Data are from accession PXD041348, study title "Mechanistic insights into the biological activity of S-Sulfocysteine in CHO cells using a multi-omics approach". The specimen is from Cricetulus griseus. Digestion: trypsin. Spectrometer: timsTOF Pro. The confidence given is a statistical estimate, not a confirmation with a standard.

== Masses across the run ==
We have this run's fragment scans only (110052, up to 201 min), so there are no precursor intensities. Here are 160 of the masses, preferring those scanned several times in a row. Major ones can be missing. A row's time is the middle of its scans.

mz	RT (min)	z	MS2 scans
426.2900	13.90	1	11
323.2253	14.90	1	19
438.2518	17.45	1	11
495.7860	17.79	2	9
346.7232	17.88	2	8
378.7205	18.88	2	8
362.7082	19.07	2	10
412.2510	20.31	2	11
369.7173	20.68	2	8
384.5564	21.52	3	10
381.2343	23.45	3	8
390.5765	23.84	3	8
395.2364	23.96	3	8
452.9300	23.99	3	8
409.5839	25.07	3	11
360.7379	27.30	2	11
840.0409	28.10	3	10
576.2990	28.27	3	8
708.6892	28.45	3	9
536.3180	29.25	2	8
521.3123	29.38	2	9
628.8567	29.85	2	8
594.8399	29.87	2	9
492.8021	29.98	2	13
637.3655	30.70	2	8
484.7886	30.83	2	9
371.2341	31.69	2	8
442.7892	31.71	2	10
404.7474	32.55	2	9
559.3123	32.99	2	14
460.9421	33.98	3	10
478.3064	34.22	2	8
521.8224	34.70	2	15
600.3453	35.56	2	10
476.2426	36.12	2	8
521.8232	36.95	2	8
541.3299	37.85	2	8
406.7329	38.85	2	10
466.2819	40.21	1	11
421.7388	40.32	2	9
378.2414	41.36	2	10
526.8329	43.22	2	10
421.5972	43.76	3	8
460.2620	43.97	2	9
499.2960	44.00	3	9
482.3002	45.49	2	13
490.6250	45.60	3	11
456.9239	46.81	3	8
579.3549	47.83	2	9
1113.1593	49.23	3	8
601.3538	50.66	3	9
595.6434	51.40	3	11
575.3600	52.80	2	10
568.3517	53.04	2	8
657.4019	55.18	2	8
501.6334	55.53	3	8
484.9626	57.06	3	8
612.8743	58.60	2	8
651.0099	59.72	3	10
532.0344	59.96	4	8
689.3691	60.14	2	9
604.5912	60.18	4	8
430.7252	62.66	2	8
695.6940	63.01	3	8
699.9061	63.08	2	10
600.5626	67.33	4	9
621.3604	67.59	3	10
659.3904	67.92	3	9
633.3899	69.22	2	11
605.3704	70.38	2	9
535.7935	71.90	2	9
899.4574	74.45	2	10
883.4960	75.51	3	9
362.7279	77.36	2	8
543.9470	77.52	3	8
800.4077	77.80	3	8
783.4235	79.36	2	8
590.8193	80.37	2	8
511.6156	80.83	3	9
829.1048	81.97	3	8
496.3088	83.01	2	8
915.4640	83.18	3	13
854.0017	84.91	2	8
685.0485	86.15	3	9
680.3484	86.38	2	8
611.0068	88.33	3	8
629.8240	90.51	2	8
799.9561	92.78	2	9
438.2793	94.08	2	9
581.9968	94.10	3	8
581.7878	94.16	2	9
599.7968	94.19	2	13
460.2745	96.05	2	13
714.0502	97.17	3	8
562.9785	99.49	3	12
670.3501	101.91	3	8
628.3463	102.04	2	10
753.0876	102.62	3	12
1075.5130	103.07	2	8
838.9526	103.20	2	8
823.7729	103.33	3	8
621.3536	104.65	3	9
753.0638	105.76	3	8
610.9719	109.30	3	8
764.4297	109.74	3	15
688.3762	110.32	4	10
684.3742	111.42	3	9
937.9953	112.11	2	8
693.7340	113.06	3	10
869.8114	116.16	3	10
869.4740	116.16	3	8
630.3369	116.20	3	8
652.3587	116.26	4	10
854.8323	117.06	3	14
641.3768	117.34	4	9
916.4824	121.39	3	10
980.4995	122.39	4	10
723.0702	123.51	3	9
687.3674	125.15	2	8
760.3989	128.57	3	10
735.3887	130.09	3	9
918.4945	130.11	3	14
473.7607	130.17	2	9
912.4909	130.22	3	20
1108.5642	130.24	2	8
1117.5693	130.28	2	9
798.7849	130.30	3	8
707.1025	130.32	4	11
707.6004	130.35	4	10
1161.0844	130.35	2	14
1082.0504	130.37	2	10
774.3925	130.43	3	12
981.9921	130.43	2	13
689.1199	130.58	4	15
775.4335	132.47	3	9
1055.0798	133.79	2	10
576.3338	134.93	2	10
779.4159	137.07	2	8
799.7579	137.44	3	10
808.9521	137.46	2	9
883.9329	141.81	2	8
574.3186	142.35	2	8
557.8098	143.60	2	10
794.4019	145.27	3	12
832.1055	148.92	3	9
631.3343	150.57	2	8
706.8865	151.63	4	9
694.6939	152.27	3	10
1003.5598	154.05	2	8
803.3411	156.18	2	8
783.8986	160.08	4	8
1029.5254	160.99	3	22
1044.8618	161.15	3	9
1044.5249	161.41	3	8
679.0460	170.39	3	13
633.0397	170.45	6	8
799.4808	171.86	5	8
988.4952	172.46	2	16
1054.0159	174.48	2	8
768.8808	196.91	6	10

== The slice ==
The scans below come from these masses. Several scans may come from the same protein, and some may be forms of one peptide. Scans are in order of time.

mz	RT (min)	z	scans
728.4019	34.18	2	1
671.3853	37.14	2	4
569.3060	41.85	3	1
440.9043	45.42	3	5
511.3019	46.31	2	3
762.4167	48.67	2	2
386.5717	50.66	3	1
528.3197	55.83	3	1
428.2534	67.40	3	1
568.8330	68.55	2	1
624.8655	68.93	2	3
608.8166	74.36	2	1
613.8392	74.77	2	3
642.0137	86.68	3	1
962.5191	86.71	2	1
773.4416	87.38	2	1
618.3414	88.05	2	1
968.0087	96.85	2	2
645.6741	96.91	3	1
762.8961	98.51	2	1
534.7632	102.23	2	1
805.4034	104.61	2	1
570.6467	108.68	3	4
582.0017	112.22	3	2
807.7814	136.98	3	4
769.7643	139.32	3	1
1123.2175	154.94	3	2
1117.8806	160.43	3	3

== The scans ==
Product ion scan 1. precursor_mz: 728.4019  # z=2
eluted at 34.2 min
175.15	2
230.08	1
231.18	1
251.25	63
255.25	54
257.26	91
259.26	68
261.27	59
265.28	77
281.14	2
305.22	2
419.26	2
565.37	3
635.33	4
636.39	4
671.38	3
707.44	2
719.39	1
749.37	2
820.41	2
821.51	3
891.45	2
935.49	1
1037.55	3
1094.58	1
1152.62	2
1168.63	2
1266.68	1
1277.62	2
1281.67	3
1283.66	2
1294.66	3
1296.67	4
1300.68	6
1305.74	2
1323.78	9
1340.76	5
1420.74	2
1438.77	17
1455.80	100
Marked peaks:
m/z 565.37: y2 +K[+304.2071]N
m/z 636.39: y3 +A
m/z 707.44: y4 +A
m/z 1037.55: y7 +TDN
m/z 419.26: b1 +[+304.2071]-N
m/z 635.33: b3 +TD
m/z 749.37: b4 +N
m/z 820.41: b5 +A
m/z 891.45: b6 +A
m/z 1323.78: b7 +K[+304.2071]
m/z 1305.74: b7-H2O
m/z 1455.80: precursor
Rank 1: [+304.2071]-NTDNAAK[+304.2071]N
Estimated confidence: probable
From: RNA transcription, translation and transport factor protein (Rtraf, A0A061IJD8)

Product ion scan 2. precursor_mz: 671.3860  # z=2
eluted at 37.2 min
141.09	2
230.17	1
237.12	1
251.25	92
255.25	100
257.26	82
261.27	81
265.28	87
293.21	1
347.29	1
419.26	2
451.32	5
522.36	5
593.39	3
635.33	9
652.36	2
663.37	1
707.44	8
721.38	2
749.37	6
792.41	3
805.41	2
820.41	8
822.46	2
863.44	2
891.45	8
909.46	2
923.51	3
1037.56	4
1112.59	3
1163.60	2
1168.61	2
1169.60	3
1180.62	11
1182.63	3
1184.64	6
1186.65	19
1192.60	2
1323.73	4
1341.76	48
Relative to scan 1, this peptide measures about 114.03 Da lighter. Recurring here: that scan's b1, b3, b4, b5 and b6. Moved by the same mass: scan 1's y3 to 522.36 (y2 here), y7 to 923.51 (y6 here).
Marked peaks:
m/z 451.32: y1 +K[+304.2071]
m/z 522.36: y2 +A
m/z 593.39: y3 +A
m/z 707.44: y4 +N
m/z 822.46: y5 +D
m/z 923.51: y6 +T
m/z 419.26: b1 +[+304.2071]-N
m/z 635.33: b3 +TD
m/z 749.37: b4 +N
m/z 820.41: b5 +A
m/z 891.45: b6 +A
m/z 721.38: a4
m/z 792.41: a5
m/z 1341.76: precursor
Rank 1: [+304.2071]-NTDNAAK[+304.2071]
Estimated confidence: probable
From: RNA transcription, translation and transport factor protein (Rtraf, A0A061IJD8)

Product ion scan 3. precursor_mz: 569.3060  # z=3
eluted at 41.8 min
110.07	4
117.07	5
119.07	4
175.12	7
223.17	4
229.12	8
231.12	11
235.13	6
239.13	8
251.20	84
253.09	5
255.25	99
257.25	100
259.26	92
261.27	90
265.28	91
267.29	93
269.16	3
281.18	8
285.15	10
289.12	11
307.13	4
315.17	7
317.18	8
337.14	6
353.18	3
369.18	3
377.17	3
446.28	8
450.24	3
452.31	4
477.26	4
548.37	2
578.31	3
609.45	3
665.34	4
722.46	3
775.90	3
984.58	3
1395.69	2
Marked peaks:
m/z 175.12: y1 +R
m/z 722.46: y3 +DK[+304.2071]
m/z 578.31: b3 +[+304.2071]-SEG
m/z 665.34: b4 +S
Rank 1: [+304.2071]-SEGSMSTDK[+304.2071]R
Estimated confidence: probable
From: SAFB-like transcription modulator (Sltm, A0A8C2MUB2)

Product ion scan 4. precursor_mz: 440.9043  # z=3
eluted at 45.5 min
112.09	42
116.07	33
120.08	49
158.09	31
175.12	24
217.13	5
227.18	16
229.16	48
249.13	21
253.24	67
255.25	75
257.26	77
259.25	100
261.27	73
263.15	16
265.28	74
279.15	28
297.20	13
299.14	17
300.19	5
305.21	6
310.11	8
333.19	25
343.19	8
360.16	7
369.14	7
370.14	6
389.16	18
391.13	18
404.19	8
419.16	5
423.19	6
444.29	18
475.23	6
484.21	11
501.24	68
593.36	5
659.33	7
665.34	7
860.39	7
Marked peaks:
m/z 175.12: y1 +R
m/z 404.19: y3 +ND
m/z 501.24: y4 +P
m/z 860.39: y7 +PFD
m/z 484.21: y4-NH3
m/z 120.08: imm(F)
m/z 305.21: intact tag
Rank 1: [+304.2071]-RPFDPNDR
Estimated confidence: confident
From: Serine/arginine-rich splicing factor 7 (Srsf7, A0A8C2MG31)

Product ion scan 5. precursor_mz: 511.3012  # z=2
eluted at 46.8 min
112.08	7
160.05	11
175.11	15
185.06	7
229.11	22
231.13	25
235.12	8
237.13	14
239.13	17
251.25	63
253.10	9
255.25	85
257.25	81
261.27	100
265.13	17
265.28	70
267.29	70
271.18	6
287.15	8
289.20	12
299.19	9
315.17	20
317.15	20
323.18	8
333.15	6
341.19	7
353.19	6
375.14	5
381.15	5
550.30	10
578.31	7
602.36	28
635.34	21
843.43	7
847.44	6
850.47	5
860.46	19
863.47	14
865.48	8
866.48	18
Marked peaks:
m/z 602.36: y6
m/z 578.31: b3 +[+304.2071]-DSA
m/z 635.34: b4 +G
m/z 271.18: y2-NH3
Rank 1: [+304.2071]-DSAGVIR
Estimated confidence: probable
From: Protein phosphatase 1 regulatory subunit (A0A8C2MD94)

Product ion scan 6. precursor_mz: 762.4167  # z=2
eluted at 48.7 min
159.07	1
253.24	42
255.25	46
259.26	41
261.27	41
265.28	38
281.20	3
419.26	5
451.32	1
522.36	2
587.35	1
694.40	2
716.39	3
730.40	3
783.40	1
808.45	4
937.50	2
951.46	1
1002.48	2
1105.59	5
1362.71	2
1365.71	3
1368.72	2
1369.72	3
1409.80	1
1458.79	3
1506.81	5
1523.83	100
Marked peaks:
m/z 451.32: y1 +K[+304.2071]
m/z 522.36: y2 +A
m/z 694.40: y4 +GD
m/z 808.45: y5 +N
m/z 937.50: y6 +E
m/z 1105.59: y8 +PA
m/z 419.26: b1 +[+304.2071]-N
m/z 587.35: b3 +PA
m/z 716.39: b4 +E
m/z 1002.48: b7 +NGD
m/z 1523.83: precursor
Rank 1: [+304.2071]-NPAENGDAK[+304.2071]
Estimated confidence: probable
From: Non-histone chromosomal protein HMG-17 (LOC103164218, A0A061IDU5)

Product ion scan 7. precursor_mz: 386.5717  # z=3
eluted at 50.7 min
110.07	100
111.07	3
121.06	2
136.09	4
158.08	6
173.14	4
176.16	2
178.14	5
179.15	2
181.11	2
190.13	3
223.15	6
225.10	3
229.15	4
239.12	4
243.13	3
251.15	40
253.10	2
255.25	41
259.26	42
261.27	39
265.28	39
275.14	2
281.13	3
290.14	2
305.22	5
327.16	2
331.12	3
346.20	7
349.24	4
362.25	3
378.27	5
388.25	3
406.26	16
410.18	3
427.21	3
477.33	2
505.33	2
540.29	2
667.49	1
Marked peaks:
m/z 290.14: y2 +DR
m/z 540.29: y4 +LH
m/z 406.26: b1 +[+304.2071]-T
m/z 505.33: b2 +V
m/z 410.18: y3-NH3
m/z 378.27: a1
m/z 477.33: a2
m/z 110.07: imm(H)
Rank 1: [+304.2071]-TVILHDR
Estimated confidence: confident
From: SAFB-like transcription modulator (Sltm, A0A8C2MUB2)

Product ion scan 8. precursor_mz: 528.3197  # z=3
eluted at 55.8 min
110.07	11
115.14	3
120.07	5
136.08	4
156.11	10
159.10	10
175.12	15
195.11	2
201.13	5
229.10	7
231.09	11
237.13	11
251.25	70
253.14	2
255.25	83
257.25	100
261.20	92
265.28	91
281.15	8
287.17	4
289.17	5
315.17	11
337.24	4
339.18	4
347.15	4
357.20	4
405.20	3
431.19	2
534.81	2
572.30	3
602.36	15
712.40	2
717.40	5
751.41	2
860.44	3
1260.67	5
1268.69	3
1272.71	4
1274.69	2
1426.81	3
Marked peaks:
m/z 175.12: y1 +R
m/z 602.36: y6
m/z 717.40: y7 +D
m/z 534.81: b4^2+
Rank 1: [+304.2071]-EK[+304.2071]DSAGVIR
Estimated confidence: likely
From: Protein phosphatase 1 regulatory subunit (A0A8C2MD94), if the peptide is right

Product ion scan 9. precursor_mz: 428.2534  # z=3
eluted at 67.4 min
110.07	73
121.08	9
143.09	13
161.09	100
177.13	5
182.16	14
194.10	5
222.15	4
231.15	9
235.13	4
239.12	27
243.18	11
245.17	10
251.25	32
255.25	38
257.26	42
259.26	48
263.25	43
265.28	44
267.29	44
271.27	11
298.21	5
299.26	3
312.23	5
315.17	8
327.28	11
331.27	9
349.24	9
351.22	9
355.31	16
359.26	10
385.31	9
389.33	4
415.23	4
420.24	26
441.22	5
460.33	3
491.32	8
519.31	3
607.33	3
Marked peaks:
m/z 441.22: y3 +HER
m/z 420.24: b1 +[+304.2071]-D
m/z 519.31: b2 +V
m/z 491.32: a2
m/z 110.07: imm(H)
Rank 1: [+304.2071]-DVLIPHER
Estimated confidence: likely
From: Macrophage-stimulating protein receptor (Mst1r, A0A9J7FX84), if the peptide is right

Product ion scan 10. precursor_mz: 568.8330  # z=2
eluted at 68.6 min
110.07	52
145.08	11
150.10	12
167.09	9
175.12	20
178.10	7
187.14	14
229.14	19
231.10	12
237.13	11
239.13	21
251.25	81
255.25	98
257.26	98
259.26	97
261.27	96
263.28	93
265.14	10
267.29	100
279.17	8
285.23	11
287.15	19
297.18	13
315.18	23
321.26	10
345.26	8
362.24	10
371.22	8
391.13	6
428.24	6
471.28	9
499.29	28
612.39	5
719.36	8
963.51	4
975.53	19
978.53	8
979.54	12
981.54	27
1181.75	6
Marked peaks:
m/z 175.12: y1 +R
m/z 719.36: y7
m/z 265.14: y5-H2O^2+
Rank 1: [+304.2071]-IATIGSDR
Estimated confidence: probable
From: Peptidylprolyl isomerase domain and WD repeat-containing protein 1 (H671_2g5683, A0A061IJQ1)

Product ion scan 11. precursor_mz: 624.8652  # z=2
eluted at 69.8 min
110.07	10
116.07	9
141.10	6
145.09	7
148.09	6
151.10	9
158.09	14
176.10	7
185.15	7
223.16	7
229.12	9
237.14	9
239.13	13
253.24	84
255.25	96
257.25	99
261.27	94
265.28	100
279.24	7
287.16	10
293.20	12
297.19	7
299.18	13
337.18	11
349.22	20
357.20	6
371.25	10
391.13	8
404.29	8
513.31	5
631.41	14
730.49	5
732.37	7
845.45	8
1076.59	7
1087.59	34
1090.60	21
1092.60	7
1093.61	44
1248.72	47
Marked peaks:
m/z 732.37: y6
m/z 845.45: y7 +I
m/z 404.29: b1 +[+304.2071]-V
m/z 631.41: b3 +IN
m/z 730.49: b4 +V
m/z 158.09: y1-NH3
Rank 1: [+304.2071]-VINVETNR
Estimated confidence: probable
From: Peptidylprolyl isomerase domain and WD repeat-containing protein 1 (H671_2g5683, A0A061IJQ1)

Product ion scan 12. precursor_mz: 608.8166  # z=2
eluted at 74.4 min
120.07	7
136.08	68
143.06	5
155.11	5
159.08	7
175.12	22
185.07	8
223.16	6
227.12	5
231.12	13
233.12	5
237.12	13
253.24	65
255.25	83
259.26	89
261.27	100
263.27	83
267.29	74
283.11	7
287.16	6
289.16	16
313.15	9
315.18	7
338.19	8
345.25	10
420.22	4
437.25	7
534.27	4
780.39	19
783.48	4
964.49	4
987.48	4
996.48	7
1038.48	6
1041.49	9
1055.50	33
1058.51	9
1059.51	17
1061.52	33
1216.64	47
Marked peaks:
m/z 175.12: y1 +R
m/z 338.19: y2 +Y
m/z 437.25: y3 +V
m/z 780.39: b4
m/z 420.22: y3-NH3
m/z 534.27: y4-H2O
m/z 1216.64: precursor
m/z 136.08: imm(Y)
Rank 1: [+304.2071]-SLC[+57.0215]DVYR
Estimated confidence: probable
From: rRNA adenine N(6)-methyltransferase (A0A8C2MYZ0)

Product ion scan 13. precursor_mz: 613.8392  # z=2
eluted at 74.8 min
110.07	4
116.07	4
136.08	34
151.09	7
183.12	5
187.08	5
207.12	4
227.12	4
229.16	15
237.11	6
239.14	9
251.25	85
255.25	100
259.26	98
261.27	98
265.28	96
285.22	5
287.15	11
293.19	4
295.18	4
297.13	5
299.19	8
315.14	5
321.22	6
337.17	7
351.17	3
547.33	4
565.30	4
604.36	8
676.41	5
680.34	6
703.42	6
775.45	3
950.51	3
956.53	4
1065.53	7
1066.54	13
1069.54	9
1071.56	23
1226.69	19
Marked peaks:
m/z 680.34: y6
m/z 547.33: b2 +[+304.2071]-IE
m/z 604.36: b3 +G
m/z 703.42: b4 +V
m/z 136.08: imm(Y)
Rank 1: [+304.2071]-IEGVYARD
Estimated confidence: possible
From: Large ribosomal subunit protein eL33 (Rpl35a, A0A8C2QCV6), if the peptide is right

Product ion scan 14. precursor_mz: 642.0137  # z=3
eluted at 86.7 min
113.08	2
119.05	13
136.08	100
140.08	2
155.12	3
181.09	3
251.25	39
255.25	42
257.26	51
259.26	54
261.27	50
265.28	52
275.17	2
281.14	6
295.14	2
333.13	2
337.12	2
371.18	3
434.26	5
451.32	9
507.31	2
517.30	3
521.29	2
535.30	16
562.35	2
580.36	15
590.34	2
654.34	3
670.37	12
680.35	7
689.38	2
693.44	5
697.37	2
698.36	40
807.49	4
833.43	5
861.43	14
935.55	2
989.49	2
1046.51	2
Marked peaks:
m/z 451.32: y1 +K[+304.2071]
m/z 580.36: y2 +E
m/z 693.44: y3 +L
m/z 807.49: y4 +N
m/z 935.55: y6 +GA
m/z 434.26: b1 +[+304.2071]-E
m/z 535.30: b2 +T
m/z 698.36: b3 +Y
m/z 861.43: b4 +Y
m/z 989.49: b5 +Q
m/z 1046.51: b6 +G
m/z 562.35: y2-H2O
m/z 517.30: b2-H2O
m/z 680.35: b3-H2O
m/z 507.31: a2
m/z 670.37: a3
m/z 833.43: a4
m/z 136.08: imm(Y)
Rank 1: [+304.2071]-ETYYQGANLEK[+304.2071]
Estimated confidence: confident
From: Emopamil-binding protein-like (Ebpl, G3H8Q7)

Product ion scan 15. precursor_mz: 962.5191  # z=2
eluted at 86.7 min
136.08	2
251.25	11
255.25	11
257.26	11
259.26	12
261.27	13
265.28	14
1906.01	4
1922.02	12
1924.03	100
Marked peaks:
m/z 1924.03: precursor
m/z 136.08: imm(Y)
Rank 1: [+304.2071]-ETYYQGANLEK[+304.2071]
Estimated confidence: possible
From: Emopamil-binding protein-like (Ebpl, G3H8Q7), if the peptide is right

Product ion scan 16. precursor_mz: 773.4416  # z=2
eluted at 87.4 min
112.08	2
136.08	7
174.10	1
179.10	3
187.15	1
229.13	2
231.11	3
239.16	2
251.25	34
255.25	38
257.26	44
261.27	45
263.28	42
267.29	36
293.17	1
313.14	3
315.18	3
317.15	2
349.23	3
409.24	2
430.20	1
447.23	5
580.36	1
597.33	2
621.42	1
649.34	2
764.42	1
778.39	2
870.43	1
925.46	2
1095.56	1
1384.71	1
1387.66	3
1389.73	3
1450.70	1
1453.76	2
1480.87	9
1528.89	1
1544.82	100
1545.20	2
Marked peaks:
m/z 621.42: y3 +AVK[+304.2071]
m/z 649.34: b4
m/z 778.39: b5 +E
m/z 925.46: b6 +F
m/z 1095.56: b8 +AV
Rank 1: [+304.2071]-ATGDEFAVK[+304.2071]
Estimated confidence: probable
From: phosphorylase kinase (Phkg2, A0A9J7JFA8)

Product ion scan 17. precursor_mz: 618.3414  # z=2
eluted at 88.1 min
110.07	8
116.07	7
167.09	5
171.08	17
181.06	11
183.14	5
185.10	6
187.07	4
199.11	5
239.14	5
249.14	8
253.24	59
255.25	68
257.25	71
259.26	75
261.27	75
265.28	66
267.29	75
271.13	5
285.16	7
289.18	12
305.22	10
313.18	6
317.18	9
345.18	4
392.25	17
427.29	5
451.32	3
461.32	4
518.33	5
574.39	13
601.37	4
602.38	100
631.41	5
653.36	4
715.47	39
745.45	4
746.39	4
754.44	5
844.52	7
Marked peaks:
m/z 392.25: b1 +[+304.2071]-S
m/z 602.38: b3 +PL
m/z 715.47: b4 +I
m/z 844.52: b5 +E
m/z 187.07: y2-NH3
m/z 574.39: a3
Rank 1: [+304.2071]-SPLIESTAN
Estimated confidence: probable
From: Protein phosphatase 1 regulatory subunit (A0A8C2MD94)

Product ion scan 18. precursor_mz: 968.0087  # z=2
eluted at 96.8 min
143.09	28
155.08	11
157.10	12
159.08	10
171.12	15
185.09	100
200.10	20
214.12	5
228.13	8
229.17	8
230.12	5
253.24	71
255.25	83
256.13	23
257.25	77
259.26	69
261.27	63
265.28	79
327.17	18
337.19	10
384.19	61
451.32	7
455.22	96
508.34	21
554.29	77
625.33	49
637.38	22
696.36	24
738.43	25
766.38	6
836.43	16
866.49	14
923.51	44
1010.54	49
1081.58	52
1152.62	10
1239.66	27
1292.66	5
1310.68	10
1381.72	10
Marked peaks:
m/z 451.32: y1 +K[+304.2071]
m/z 508.34: y2 +G
m/z 637.38: y3 +E
m/z 738.43: y4 +T
m/z 866.49: y5 +Q
m/z 923.51: y6 +G
m/z 1010.54: y7 +S
m/z 1081.58: y8 +A
m/z 1152.62: y9 +A
m/z 1239.66: y10 +S
m/z 1310.68: y11 +A
m/z 1381.72: y12 +A
m/z 185.09: b2 +[+42.0106]-AA
m/z 256.13: b3 +A
m/z 327.17: b4 +A
m/z 384.19: b5 +G
m/z 455.22: b6 +A
m/z 554.29: b7 +V
m/z 625.33: b8 +A
m/z 696.36: b9 +A
m/z 1292.66: y11-H2O
m/z 836.43: b11-H2O
m/z 157.10: a2
m/z 228.13: a3
m/z 200.10: internal AAG
Rank 1: [+42.0106]-AAAAGAVAASAASGQTEGK[+304.2071]
Estimated confidence: confident
From: SAFB-like transcription modulator (Sltm, A0A8C2MUB2)

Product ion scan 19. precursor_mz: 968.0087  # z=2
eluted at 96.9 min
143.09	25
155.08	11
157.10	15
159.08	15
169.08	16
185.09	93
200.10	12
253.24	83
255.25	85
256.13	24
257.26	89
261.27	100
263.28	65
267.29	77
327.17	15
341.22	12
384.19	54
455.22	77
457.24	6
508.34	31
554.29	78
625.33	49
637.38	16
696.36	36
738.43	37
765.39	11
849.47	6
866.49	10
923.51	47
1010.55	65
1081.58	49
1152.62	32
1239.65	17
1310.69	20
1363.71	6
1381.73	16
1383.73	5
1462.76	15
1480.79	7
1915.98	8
Same precursor as scan 18 and at about the same time. Shared peaks include scan 18's y5, y6, y7, y8, y9, y10, y11 and y12.
Marked peaks:
m/z 508.34: y2 +GK[+304.2071]
m/z 637.38: y3 +E
m/z 738.43: y4 +T
m/z 866.49: y5 +Q
m/z 923.51: y6 +G
m/z 1010.55: y7 +S
m/z 1081.58: y8 +A
m/z 1152.62: y9 +A
m/z 1239.65: y10 +S
m/z 1310.69: y11 +A
m/z 1381.73: y12 +A
m/z 1480.79: y13 +V
m/z 185.09: b2 +[+42.0106]-AA
m/z 256.13: b3 +A
m/z 327.17: b4 +A
m/z 384.19: b5 +G
m/z 455.22: b6 +A
m/z 554.29: b7 +V
m/z 625.33: b8 +A
m/z 696.36: b9 +A
m/z 849.47: y5-NH3
m/z 1363.71: y12-H2O
m/z 1462.76: y13-H2O
m/z 765.39: b10-H2O
m/z 157.10: a2
m/z 159.08: internal AS
m/z 200.10: internal AAG
Rank 1: [+42.0106]-AAAAGAVAASAASGQTEGK[+304.2071]
Estimated confidence: confident
From: SAFB-like transcription modulator (Sltm, A0A8C2MUB2)

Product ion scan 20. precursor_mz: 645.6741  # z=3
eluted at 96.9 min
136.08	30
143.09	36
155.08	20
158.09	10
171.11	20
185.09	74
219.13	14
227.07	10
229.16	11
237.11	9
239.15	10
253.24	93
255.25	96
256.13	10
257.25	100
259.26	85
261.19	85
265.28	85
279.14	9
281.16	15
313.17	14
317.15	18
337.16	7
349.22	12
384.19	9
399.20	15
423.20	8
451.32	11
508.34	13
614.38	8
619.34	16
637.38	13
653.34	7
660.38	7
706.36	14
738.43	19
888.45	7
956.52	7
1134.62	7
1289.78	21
Same neutral mass as scan 18, in a different charge state and at about the same time. Shared peaks include that scan's b2, b3, b5, y1, y2, y3 and y4.
Marked peaks:
m/z 451.32: y1 +K[+304.2071]
m/z 508.34: y2 +G
m/z 637.38: y3 +E
m/z 738.43: y4 +T
m/z 185.09: b2 +[+42.0106]-AA
m/z 256.13: b3 +A
m/z 384.19: b5 +AG
m/z 1134.62: y9-H2O
Rank 1: [+42.0106]-AAAAGAVAASAASGQTEGK[+304.2071]
Estimated confidence: probable
From: SAFB-like transcription modulator (Sltm, A0A8C2MUB2)

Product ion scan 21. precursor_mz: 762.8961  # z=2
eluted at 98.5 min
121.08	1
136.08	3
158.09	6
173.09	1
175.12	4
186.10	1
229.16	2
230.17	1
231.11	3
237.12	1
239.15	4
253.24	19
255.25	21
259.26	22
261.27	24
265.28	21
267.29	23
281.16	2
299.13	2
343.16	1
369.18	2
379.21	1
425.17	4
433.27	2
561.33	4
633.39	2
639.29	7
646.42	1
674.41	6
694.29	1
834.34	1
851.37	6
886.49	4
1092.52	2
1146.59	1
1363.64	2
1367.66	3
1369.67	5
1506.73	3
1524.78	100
Marked peaks:
m/z 175.12: y1 +R
m/z 379.21: y3 +FG
m/z 639.29: y5 +ME
m/z 851.37: y7 +PD
m/z 1092.52: y9 +QL
m/z 433.27: b1 +[+304.2071]-Q
m/z 561.33: b2 +Q
m/z 674.41: b3 +L
m/z 886.49: b5 +PD
m/z 158.09: y1-NH3
m/z 834.34: y7-NH3
m/z 646.42: a3
m/z 1524.78: precursor
Rank 1: [+304.2071]-QQLPDMEFGR
Estimated confidence: probable
From: Peptidylprolyl isomerase domain and WD repeat-containing protein 1 (H671_2g5683, A0A061IJQ1)

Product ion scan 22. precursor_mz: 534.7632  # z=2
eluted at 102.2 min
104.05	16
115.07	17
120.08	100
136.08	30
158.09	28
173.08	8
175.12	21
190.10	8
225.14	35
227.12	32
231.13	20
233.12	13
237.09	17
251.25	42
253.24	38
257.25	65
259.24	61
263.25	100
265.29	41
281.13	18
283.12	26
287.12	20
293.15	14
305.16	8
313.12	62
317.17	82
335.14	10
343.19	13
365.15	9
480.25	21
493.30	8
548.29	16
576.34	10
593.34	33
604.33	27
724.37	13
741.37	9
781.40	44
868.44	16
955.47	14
Marked peaks:
m/z 175.12: y1 +R
m/z 480.25: y4 +GTF
m/z 593.34: y5 +L
m/z 724.37: y6 +M
m/z 781.40: y7 +G
m/z 868.44: y8 +S
m/z 955.47: y9 +S
m/z 158.09: y1-NH3
m/z 305.16: y2-NH3
m/z 104.05: imm(M)
m/z 120.08: imm(F)
Rank 1: [+42.0106]-ASSGMLGTFR
Estimated confidence: confident
From: rRNA adenine N(6)-methyltransferase (A0A8C2MYZ0)

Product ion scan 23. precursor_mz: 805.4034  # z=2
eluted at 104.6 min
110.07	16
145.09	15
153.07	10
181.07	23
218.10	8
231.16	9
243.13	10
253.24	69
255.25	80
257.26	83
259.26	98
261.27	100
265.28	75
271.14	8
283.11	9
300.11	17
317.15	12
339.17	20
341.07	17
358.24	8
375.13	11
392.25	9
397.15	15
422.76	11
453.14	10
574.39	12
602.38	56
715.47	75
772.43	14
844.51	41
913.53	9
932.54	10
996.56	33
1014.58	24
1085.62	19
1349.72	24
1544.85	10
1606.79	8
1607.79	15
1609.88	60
Against scan 17, the neutral mass is about 374.12 Da heavier. The peaks in common include that scan's b1, b3, b4 and b5.
Marked peaks:
m/z 392.25: b1 +[+304.2071]-S
m/z 602.38: b3 +PL
m/z 715.47: b4 +I
m/z 844.51: b5 +E
m/z 375.13: y3-H2O
m/z 913.53: b6-H2O
m/z 1014.58: b7-H2O
m/z 1085.62: b8-H2O
m/z 574.39: a3
Rank 1: [+304.2071]-SPLIESTANMEN
Estimated confidence: likely
From: Protein phosphatase 1 regulatory subunit (A0A8C2MD94), if the peptide is right

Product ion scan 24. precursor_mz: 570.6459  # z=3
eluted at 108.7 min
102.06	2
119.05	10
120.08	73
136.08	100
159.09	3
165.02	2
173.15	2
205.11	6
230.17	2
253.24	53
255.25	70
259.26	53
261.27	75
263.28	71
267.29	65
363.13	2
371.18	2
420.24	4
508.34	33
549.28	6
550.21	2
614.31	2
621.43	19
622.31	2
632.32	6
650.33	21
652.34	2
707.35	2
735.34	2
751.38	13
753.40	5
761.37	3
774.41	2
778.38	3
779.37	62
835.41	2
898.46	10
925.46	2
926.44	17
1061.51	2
Marked peaks:
m/z 508.34: y2 +GK[+304.2071]
m/z 621.43: y3 +L
m/z 420.24: b1 +[+304.2071]-D
m/z 549.28: b2 +E
m/z 650.33: b3 +T
m/z 779.37: b4 +E
m/z 926.44: b5 +F
m/z 632.32: b3-H2O
m/z 761.37: b4-H2O
m/z 751.38: a4
m/z 120.08: imm(F)
m/z 136.08: imm(Y)
Rank 1: [+304.2071]-DETEFYLGK[+304.2071]
Estimated confidence: confident
From: Large ribosomal subunit protein eL33 (Rpl35a, A0A8C2QCV6)

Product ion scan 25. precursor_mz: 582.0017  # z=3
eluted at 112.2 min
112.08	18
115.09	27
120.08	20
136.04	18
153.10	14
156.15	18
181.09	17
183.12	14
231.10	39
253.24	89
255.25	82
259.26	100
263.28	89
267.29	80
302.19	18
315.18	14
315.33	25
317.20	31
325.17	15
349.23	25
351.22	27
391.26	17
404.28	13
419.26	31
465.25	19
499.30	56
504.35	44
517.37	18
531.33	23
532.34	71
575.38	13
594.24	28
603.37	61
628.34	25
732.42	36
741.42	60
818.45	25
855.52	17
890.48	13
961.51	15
Marked peaks:
m/z 499.30: y4
m/z 628.34: y5 +E
m/z 741.42: y6 +L
m/z 419.26: b1 +[+304.2071]-N
m/z 532.34: b2 +L
m/z 603.37: b3 +A
m/z 732.42: b4 +E
m/z 890.48: b6 +SA
m/z 391.26: a1
m/z 504.35: a2
m/z 575.38: a3
Rank 1: [+304.2071]-NLAESALLEPQVR
Estimated confidence: confident
From: Transmembrane protein 268 (Tmem268, A0A3L7I7B1)

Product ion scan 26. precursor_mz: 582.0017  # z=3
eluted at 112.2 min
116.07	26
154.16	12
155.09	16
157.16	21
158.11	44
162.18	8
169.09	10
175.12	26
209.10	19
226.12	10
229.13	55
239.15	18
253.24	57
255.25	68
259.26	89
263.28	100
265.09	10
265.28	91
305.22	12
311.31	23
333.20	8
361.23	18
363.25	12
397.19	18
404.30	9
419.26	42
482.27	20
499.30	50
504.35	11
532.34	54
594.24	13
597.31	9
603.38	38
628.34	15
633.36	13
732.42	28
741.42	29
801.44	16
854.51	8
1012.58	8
The same precursor as scan 25 and at about the same time. Shared peaks include that scan's b1, b2, b3, b4, y4, y5 and y6.
Marked peaks:
m/z 175.12: y1 +R
m/z 499.30: y4 +PQV
m/z 628.34: y5 +E
m/z 741.42: y6 +L
m/z 854.51: y7 +L
m/z 1012.58: y9 +SA
m/z 419.26: b1 +[+304.2071]-N
m/z 532.34: b2 +L
m/z 603.38: b3 +A
m/z 732.42: b4 +E
m/z 482.27: y4-NH3
m/z 801.44: b5-H2O
m/z 504.35: a2
m/z 305.22: intact tag
Rank 1: [+304.2071]-NLAESALLEPQVR
Estimated confidence: confident
From: Transmembrane protein 268 (Tmem268, A0A3L7I7B1)

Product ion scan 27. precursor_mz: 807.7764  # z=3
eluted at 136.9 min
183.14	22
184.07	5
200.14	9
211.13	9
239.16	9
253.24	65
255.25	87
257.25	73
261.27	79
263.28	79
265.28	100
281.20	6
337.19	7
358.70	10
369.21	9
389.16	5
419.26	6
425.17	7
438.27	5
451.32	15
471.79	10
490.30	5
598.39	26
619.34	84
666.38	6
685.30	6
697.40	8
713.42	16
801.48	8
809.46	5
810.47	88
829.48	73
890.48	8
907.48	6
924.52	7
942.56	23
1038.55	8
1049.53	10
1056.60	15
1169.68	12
Marked peaks:
m/z 451.32: y1 +K[+304.2071]
m/z 598.39: y2 +F
m/z 713.42: y3 +D
m/z 810.47: y4 +P
m/z 924.52: y5 +N
m/z 1038.55: y6 +N
m/z 419.26: b1 +[+304.2071]-N
m/z 490.30: b2 +A
m/z 619.34: b3 +E
m/z 829.48: b5 +PL
m/z 942.56: b6 +I
m/z 1056.60: b7 +N
m/z 1169.68: b8 +L
m/z 907.48: y5-NH3
m/z 801.48: a5
m/z 438.27: internal PLIN
m/z 666.38: internal PLINLD
Rank 1: [+304.2071]-NAEPLINLDVNNPDFK[+304.2071]
Estimated confidence: confident
From: RNA transcription, translation and transport factor protein (Rtraf, A0A061IJD8)

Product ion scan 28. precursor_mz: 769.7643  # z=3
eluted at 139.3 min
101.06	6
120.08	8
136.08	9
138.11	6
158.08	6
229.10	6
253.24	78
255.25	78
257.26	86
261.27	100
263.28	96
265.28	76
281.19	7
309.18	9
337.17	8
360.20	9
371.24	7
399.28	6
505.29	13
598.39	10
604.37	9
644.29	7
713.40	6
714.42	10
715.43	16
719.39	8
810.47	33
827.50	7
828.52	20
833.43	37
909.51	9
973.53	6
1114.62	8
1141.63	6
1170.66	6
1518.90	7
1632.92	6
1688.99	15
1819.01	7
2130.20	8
Relative to scan 27, the neutral mass is about 114.04 Da lighter. Recurring here: scan 27's y2, y3 and y4. Moved by the same mass: that scan's b3 to 505.29 (b2 here), b5 to 715.43 (b4 here), b6 to 828.52 (b5 here).
Marked peaks:
m/z 598.39: y2 +FK[+304.2071]
m/z 713.40: y3 +D
m/z 810.47: y4 +P
m/z 505.29: b2 +[+304.2071]-AE
m/z 715.43: b4 +PL
m/z 828.52: b5 +I
m/z 1170.66: b8 +NLD
m/z 120.08: imm(F)
Rank 1: [+304.2071]-AEPLINLDVNNPDFK[+304.2071]
Estimated confidence: probable
From: RNA transcription, translation and transport factor protein (Rtraf, A0A061IJD8)

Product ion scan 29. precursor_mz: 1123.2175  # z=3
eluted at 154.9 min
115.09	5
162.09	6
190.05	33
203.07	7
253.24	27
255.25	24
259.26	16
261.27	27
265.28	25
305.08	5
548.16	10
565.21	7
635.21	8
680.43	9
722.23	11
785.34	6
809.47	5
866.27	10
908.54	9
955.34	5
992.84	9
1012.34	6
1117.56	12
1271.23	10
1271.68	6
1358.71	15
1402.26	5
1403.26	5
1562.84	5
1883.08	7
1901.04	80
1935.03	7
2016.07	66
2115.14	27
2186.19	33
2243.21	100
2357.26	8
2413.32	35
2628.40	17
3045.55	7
Marked peaks:
m/z 680.43: y3 +TQK[+304.2071]
m/z 809.47: y4 +E
m/z 908.54: y5 +V
m/z 1562.84: y10
m/z 1901.04: y13 +PQL
m/z 2016.07: y14 +D
m/z 2115.14: y15 +V
m/z 2186.19: y16 +A
m/z 2243.21: y17 +G
m/z 2413.32: y19 +GL
m/z 2628.40: y22 +SGA
m/z 190.05: b1 +[+42.0106]-M[+15.9949]
m/z 305.08: b2 +D
m/z 955.34: b10
m/z 1012.34: b11 +G
m/z 3045.55: y27-H2O
m/z 548.16: b5-H2O
m/z 635.21: b6-H2O
m/z 722.23: b7-H2O
m/z 866.27: b9-H2O
m/z 203.07: internal DS
Rank 1: [+42.0106]-M[+15.9949]DSSSSSSGAGLGAVDPQLQHFIEVETQK[+304.2071]
Estimated confidence: confident
From: Mitochondrial import inner membrane translocase subunit (Timm8a, A0A3L7H2I1)

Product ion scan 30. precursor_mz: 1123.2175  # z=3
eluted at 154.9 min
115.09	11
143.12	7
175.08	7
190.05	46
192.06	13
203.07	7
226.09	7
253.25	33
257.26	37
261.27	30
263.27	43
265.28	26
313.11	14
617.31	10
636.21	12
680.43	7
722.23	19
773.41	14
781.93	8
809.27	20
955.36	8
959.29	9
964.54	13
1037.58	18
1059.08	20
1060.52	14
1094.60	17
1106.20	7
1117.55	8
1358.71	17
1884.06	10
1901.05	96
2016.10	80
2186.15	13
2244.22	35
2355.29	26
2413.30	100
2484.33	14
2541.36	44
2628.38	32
Same precursor as scan 29 and at about the same time. Shared peaks include that scan's b1, y3, y13, y14, y16, y19 and y22.
Marked peaks:
m/z 680.43: y3 +TQK[+304.2071]
m/z 1037.58: y6 +EVE
m/z 781.93: y10^2+
m/z 1901.05: y13 +PQL
m/z 2016.10: y14 +D
m/z 2186.15: y16 +AV
m/z 2413.30: y19 +GLG
m/z 2484.33: y20 +A
m/z 2541.36: y21 +G
m/z 2628.38: y22 +S
m/z 190.05: b1 +[+42.0106]-M[+15.9949]
m/z 773.41: y10-NH3^2+
m/z 1884.06: y13-NH3
m/z 722.23: b7-H2O
m/z 809.27: b8-H2O
m/z 1117.55: precursor-NH3^3+
m/z 203.07: internal DS
Rank 1: [+42.0106]-M[+15.9949]DSSSSSSGAGLGAVDPQLQHFIEVETQK[+304.2071]
Estimated confidence: probable
From: Mitochondrial import inner membrane translocase subunit (Timm8a, A0A3L7H2I1)

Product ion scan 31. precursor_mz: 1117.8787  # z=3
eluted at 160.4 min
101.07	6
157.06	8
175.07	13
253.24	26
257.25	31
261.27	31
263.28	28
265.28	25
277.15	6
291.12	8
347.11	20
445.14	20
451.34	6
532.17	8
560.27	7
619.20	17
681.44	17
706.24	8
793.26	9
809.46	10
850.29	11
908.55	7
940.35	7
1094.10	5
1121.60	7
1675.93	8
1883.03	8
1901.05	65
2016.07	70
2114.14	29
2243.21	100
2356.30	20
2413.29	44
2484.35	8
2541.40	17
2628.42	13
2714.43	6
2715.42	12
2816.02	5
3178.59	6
Against scan 29, this peptide measures about 16.02 Da lighter. Recurring here: scan 29's y4, y5, y13, y14, y17, y19 and y22.
Marked peaks:
m/z 809.46: y4
m/z 908.55: y5 +V
m/z 1675.93: y11
m/z 1901.05: y13 +PQ
m/z 2016.07: y14 +D
m/z 2243.21: y17 +GAV
m/z 2356.30: y18 +L
m/z 2413.29: y19 +G
m/z 2484.35: y20 +A
m/z 2541.40: y21 +G
m/z 2628.42: y22 +S
m/z 2715.42: y23 +S
m/z 3178.59: y28
m/z 1883.03: y13-H2O
m/z 445.14: b4-H2O
m/z 532.17: b5-H2O
m/z 619.20: b6-H2O
m/z 706.24: b7-H2O
m/z 793.26: b8-H2O
m/z 850.29: b9-H2O
m/z 157.06: internal SS-H2O
m/z 175.07: internal SS
m/z 101.07: imm(Q)
Rank 1: [+42.0106]-MDSSSSSSGAGLGAVDPQLQHFIEVETQK[+304.2071]
Estimated confidence: probable
From: Mitochondrial import inner membrane translocase subunit (Timm8a, A0A3L7H2I1)

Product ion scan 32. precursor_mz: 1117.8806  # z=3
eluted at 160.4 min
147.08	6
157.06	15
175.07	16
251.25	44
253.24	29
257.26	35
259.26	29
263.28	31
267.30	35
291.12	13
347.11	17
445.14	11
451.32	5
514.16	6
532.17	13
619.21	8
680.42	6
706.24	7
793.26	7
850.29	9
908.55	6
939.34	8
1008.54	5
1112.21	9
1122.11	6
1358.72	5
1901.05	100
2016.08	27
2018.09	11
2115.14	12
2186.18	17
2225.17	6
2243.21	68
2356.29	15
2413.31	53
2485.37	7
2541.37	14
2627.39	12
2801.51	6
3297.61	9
Same precursor as scan 31 and at about the same time. The peaks in common include that scan's y13, y14, y17, y18, y19 and y21.
Marked peaks:
m/z 451.32: y1 +K[+304.2071]
m/z 680.42: y3 +TQ
m/z 1901.05: y13
m/z 2016.08: y14 +D
m/z 1008.54: y14^2+
m/z 2115.14: y15 +V
m/z 2186.18: y16 +A
m/z 2243.21: y17 +G
m/z 1122.11: y17^2+
m/z 2356.29: y18 +L
m/z 2413.31: y19 +G
m/z 2541.37: y21 +GA
m/z 939.34: b10
m/z 445.14: b4-H2O
m/z 532.17: b5-H2O
m/z 619.21: b6-H2O
m/z 706.24: b7-H2O
m/z 793.26: b8-H2O
m/z 850.29: b9-H2O
m/z 1112.21: precursor-NH3^3+
m/z 147.08: internal SS-CO
m/z 157.06: internal SS-H2O
m/z 175.07: internal SS
Rank 1: [+42.0106]-MDSSSSSSGAGLGAVDPQLQHFIEVETQK[+304.2071]
Estimated confidence: probable
From: Mitochondrial import inner membrane translocase subunit (Timm8a, A0A3L7H2I1)

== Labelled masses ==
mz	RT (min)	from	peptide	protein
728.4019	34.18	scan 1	[+304.2071]-NTDNAAK[+304.2071]N	Rtraf
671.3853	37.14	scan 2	[+304.2071]-NTDNAAK[+304.2071]	Rtraf
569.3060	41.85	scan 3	[+304.2071]-SEGSMSTDK[+304.2071]R	Sltm
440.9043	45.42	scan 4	[+304.2071]-RPFDPNDR	Srsf7
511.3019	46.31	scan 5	[+304.2071]-DSAGVIR	Protein phosphatase 1 regulatory subunit (A0A8C2MD94)
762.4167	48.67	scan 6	[+304.2071]-NPAENGDAK[+304.2071]	Non-histone chromosomal protein HMG-17 (A0A061IDU5)
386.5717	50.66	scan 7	[+304.2071]-TVILHDR	Sltm
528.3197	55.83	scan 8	[+304.2071]-EK[+304.2071]DSAGVIR (uncertain)	Protein phosphatase 1 regulatory subunit (A0A8C2MD94), if the peptide is right
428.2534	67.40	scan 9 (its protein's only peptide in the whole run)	[+304.2071]-DVLIPHER (uncertain)	Mst1r, if the peptide is right (rests on one peptide)
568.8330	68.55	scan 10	[+304.2071]-IATIGSDR	Peptidylprolyl isomerase domain and WD repeat-containing protein 1 (A0A061IJQ1)
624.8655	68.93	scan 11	[+304.2071]-VINVETNR	Peptidylprolyl isomerase domain and WD repeat-containing protein 1 (A0A061IJQ1)
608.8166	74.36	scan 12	[+304.2071]-SLC[+57.0215]DVYR	rRNA adenine N(6)-methyltransferase (A0A8C2MYZ0)
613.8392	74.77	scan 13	[+304.2071]-IEGVYARD (only a guess)	Rpl35a, if the peptide is right
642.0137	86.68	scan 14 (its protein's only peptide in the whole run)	[+304.2071]-ETYYQGANLEK[+304.2071]	Ebpl (rests on one peptide)
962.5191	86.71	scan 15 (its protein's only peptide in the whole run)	[+304.2071]-ETYYQGANLEK[+304.2071] (uncertain)	Ebpl, if the peptide is right (rests on one peptide)
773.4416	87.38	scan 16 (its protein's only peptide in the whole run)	[+304.2071]-ATGDEFAVK[+304.2071]	Phkg2 (rests on one peptide)
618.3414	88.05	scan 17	[+304.2071]-SPLIESTAN	Protein phosphatase 1 regulatory subunit (A0A8C2MD94)
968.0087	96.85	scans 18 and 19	[+42.0106]-AAAAGAVAASAASGQTEGK[+304.2071]	Sltm
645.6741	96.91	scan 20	[+42.0106]-AAAAGAVAASAASGQTEGK[+304.2071]	Sltm
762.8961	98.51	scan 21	[+304.2071]-QQLPDMEFGR	Peptidylprolyl isomerase domain and WD repeat-containing protein 1 (A0A061IJQ1)
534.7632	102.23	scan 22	[+42.0106]-ASSGMLGTFR	rRNA adenine N(6)-methyltransferase (A0A8C2MYZ0)
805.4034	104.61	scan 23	[+304.2071]-SPLIESTANMEN (uncertain)	Protein phosphatase 1 regulatory subunit (A0A8C2MD94), if the peptide is right
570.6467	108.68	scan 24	[+304.2071]-DETEFYLGK[+304.2071]	Rpl35a
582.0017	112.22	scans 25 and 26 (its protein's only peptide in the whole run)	[+304.2071]-NLAESALLEPQVR	Tmem268 (rests on one peptide)
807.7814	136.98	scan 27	[+304.2071]-NAEPLINLDVNNPDFK[+304.2071]	Rtraf
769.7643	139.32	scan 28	[+304.2071]-AEPLINLDVNNPDFK[+304.2071]	Rtraf
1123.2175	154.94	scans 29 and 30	[+42.0106]-M[+15.9949]DSSSSSSGAGLGAVDPQLQHFIEVETQK[+304.2071]	Timm8a
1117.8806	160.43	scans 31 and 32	[+42.0106]-MDSSSSSSGAGLGAVDPQLQHFIEVETQK[+304.2071]	Timm8a

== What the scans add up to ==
- Scans 1, 2, 27 and 28: 4 peptides of RNA transcription, translation and transport factor protein (Rtraf, A0A061IJD8). These scans cover residues 109-131 of its 244 residues.
- Scans 3, 7, 18, 19 and 20: 3 peptides of SAFB-like transcription modulator (Sltm, A0A8C2MUB2). These scans cover residues 2-20, 854-860 and 884-893 of its 1033 residues.
- Scans 5 and 17: 2 peptides of Protein phosphatase 1 regulatory subunit (A0A8C2MD94). These scans cover residues 299-307 and 463-469 of its 1031 residues. Scans 8 and 23 may belong here too.
- Scans 10, 11 and 21: 3 peptides of Peptidylprolyl isomerase domain and WD repeat-containing protein 1 (H671_2g5683, A0A061IJQ1). These scans cover residues 295-302, 333-342 and 380-387 of its 665 residues.
- Scans 12 and 22: 2 peptides of rRNA adenine N(6)-methyltransferase (A0A8C2MYZ0). These scans cover residues 2-11 and 302-308 of its 344 residues.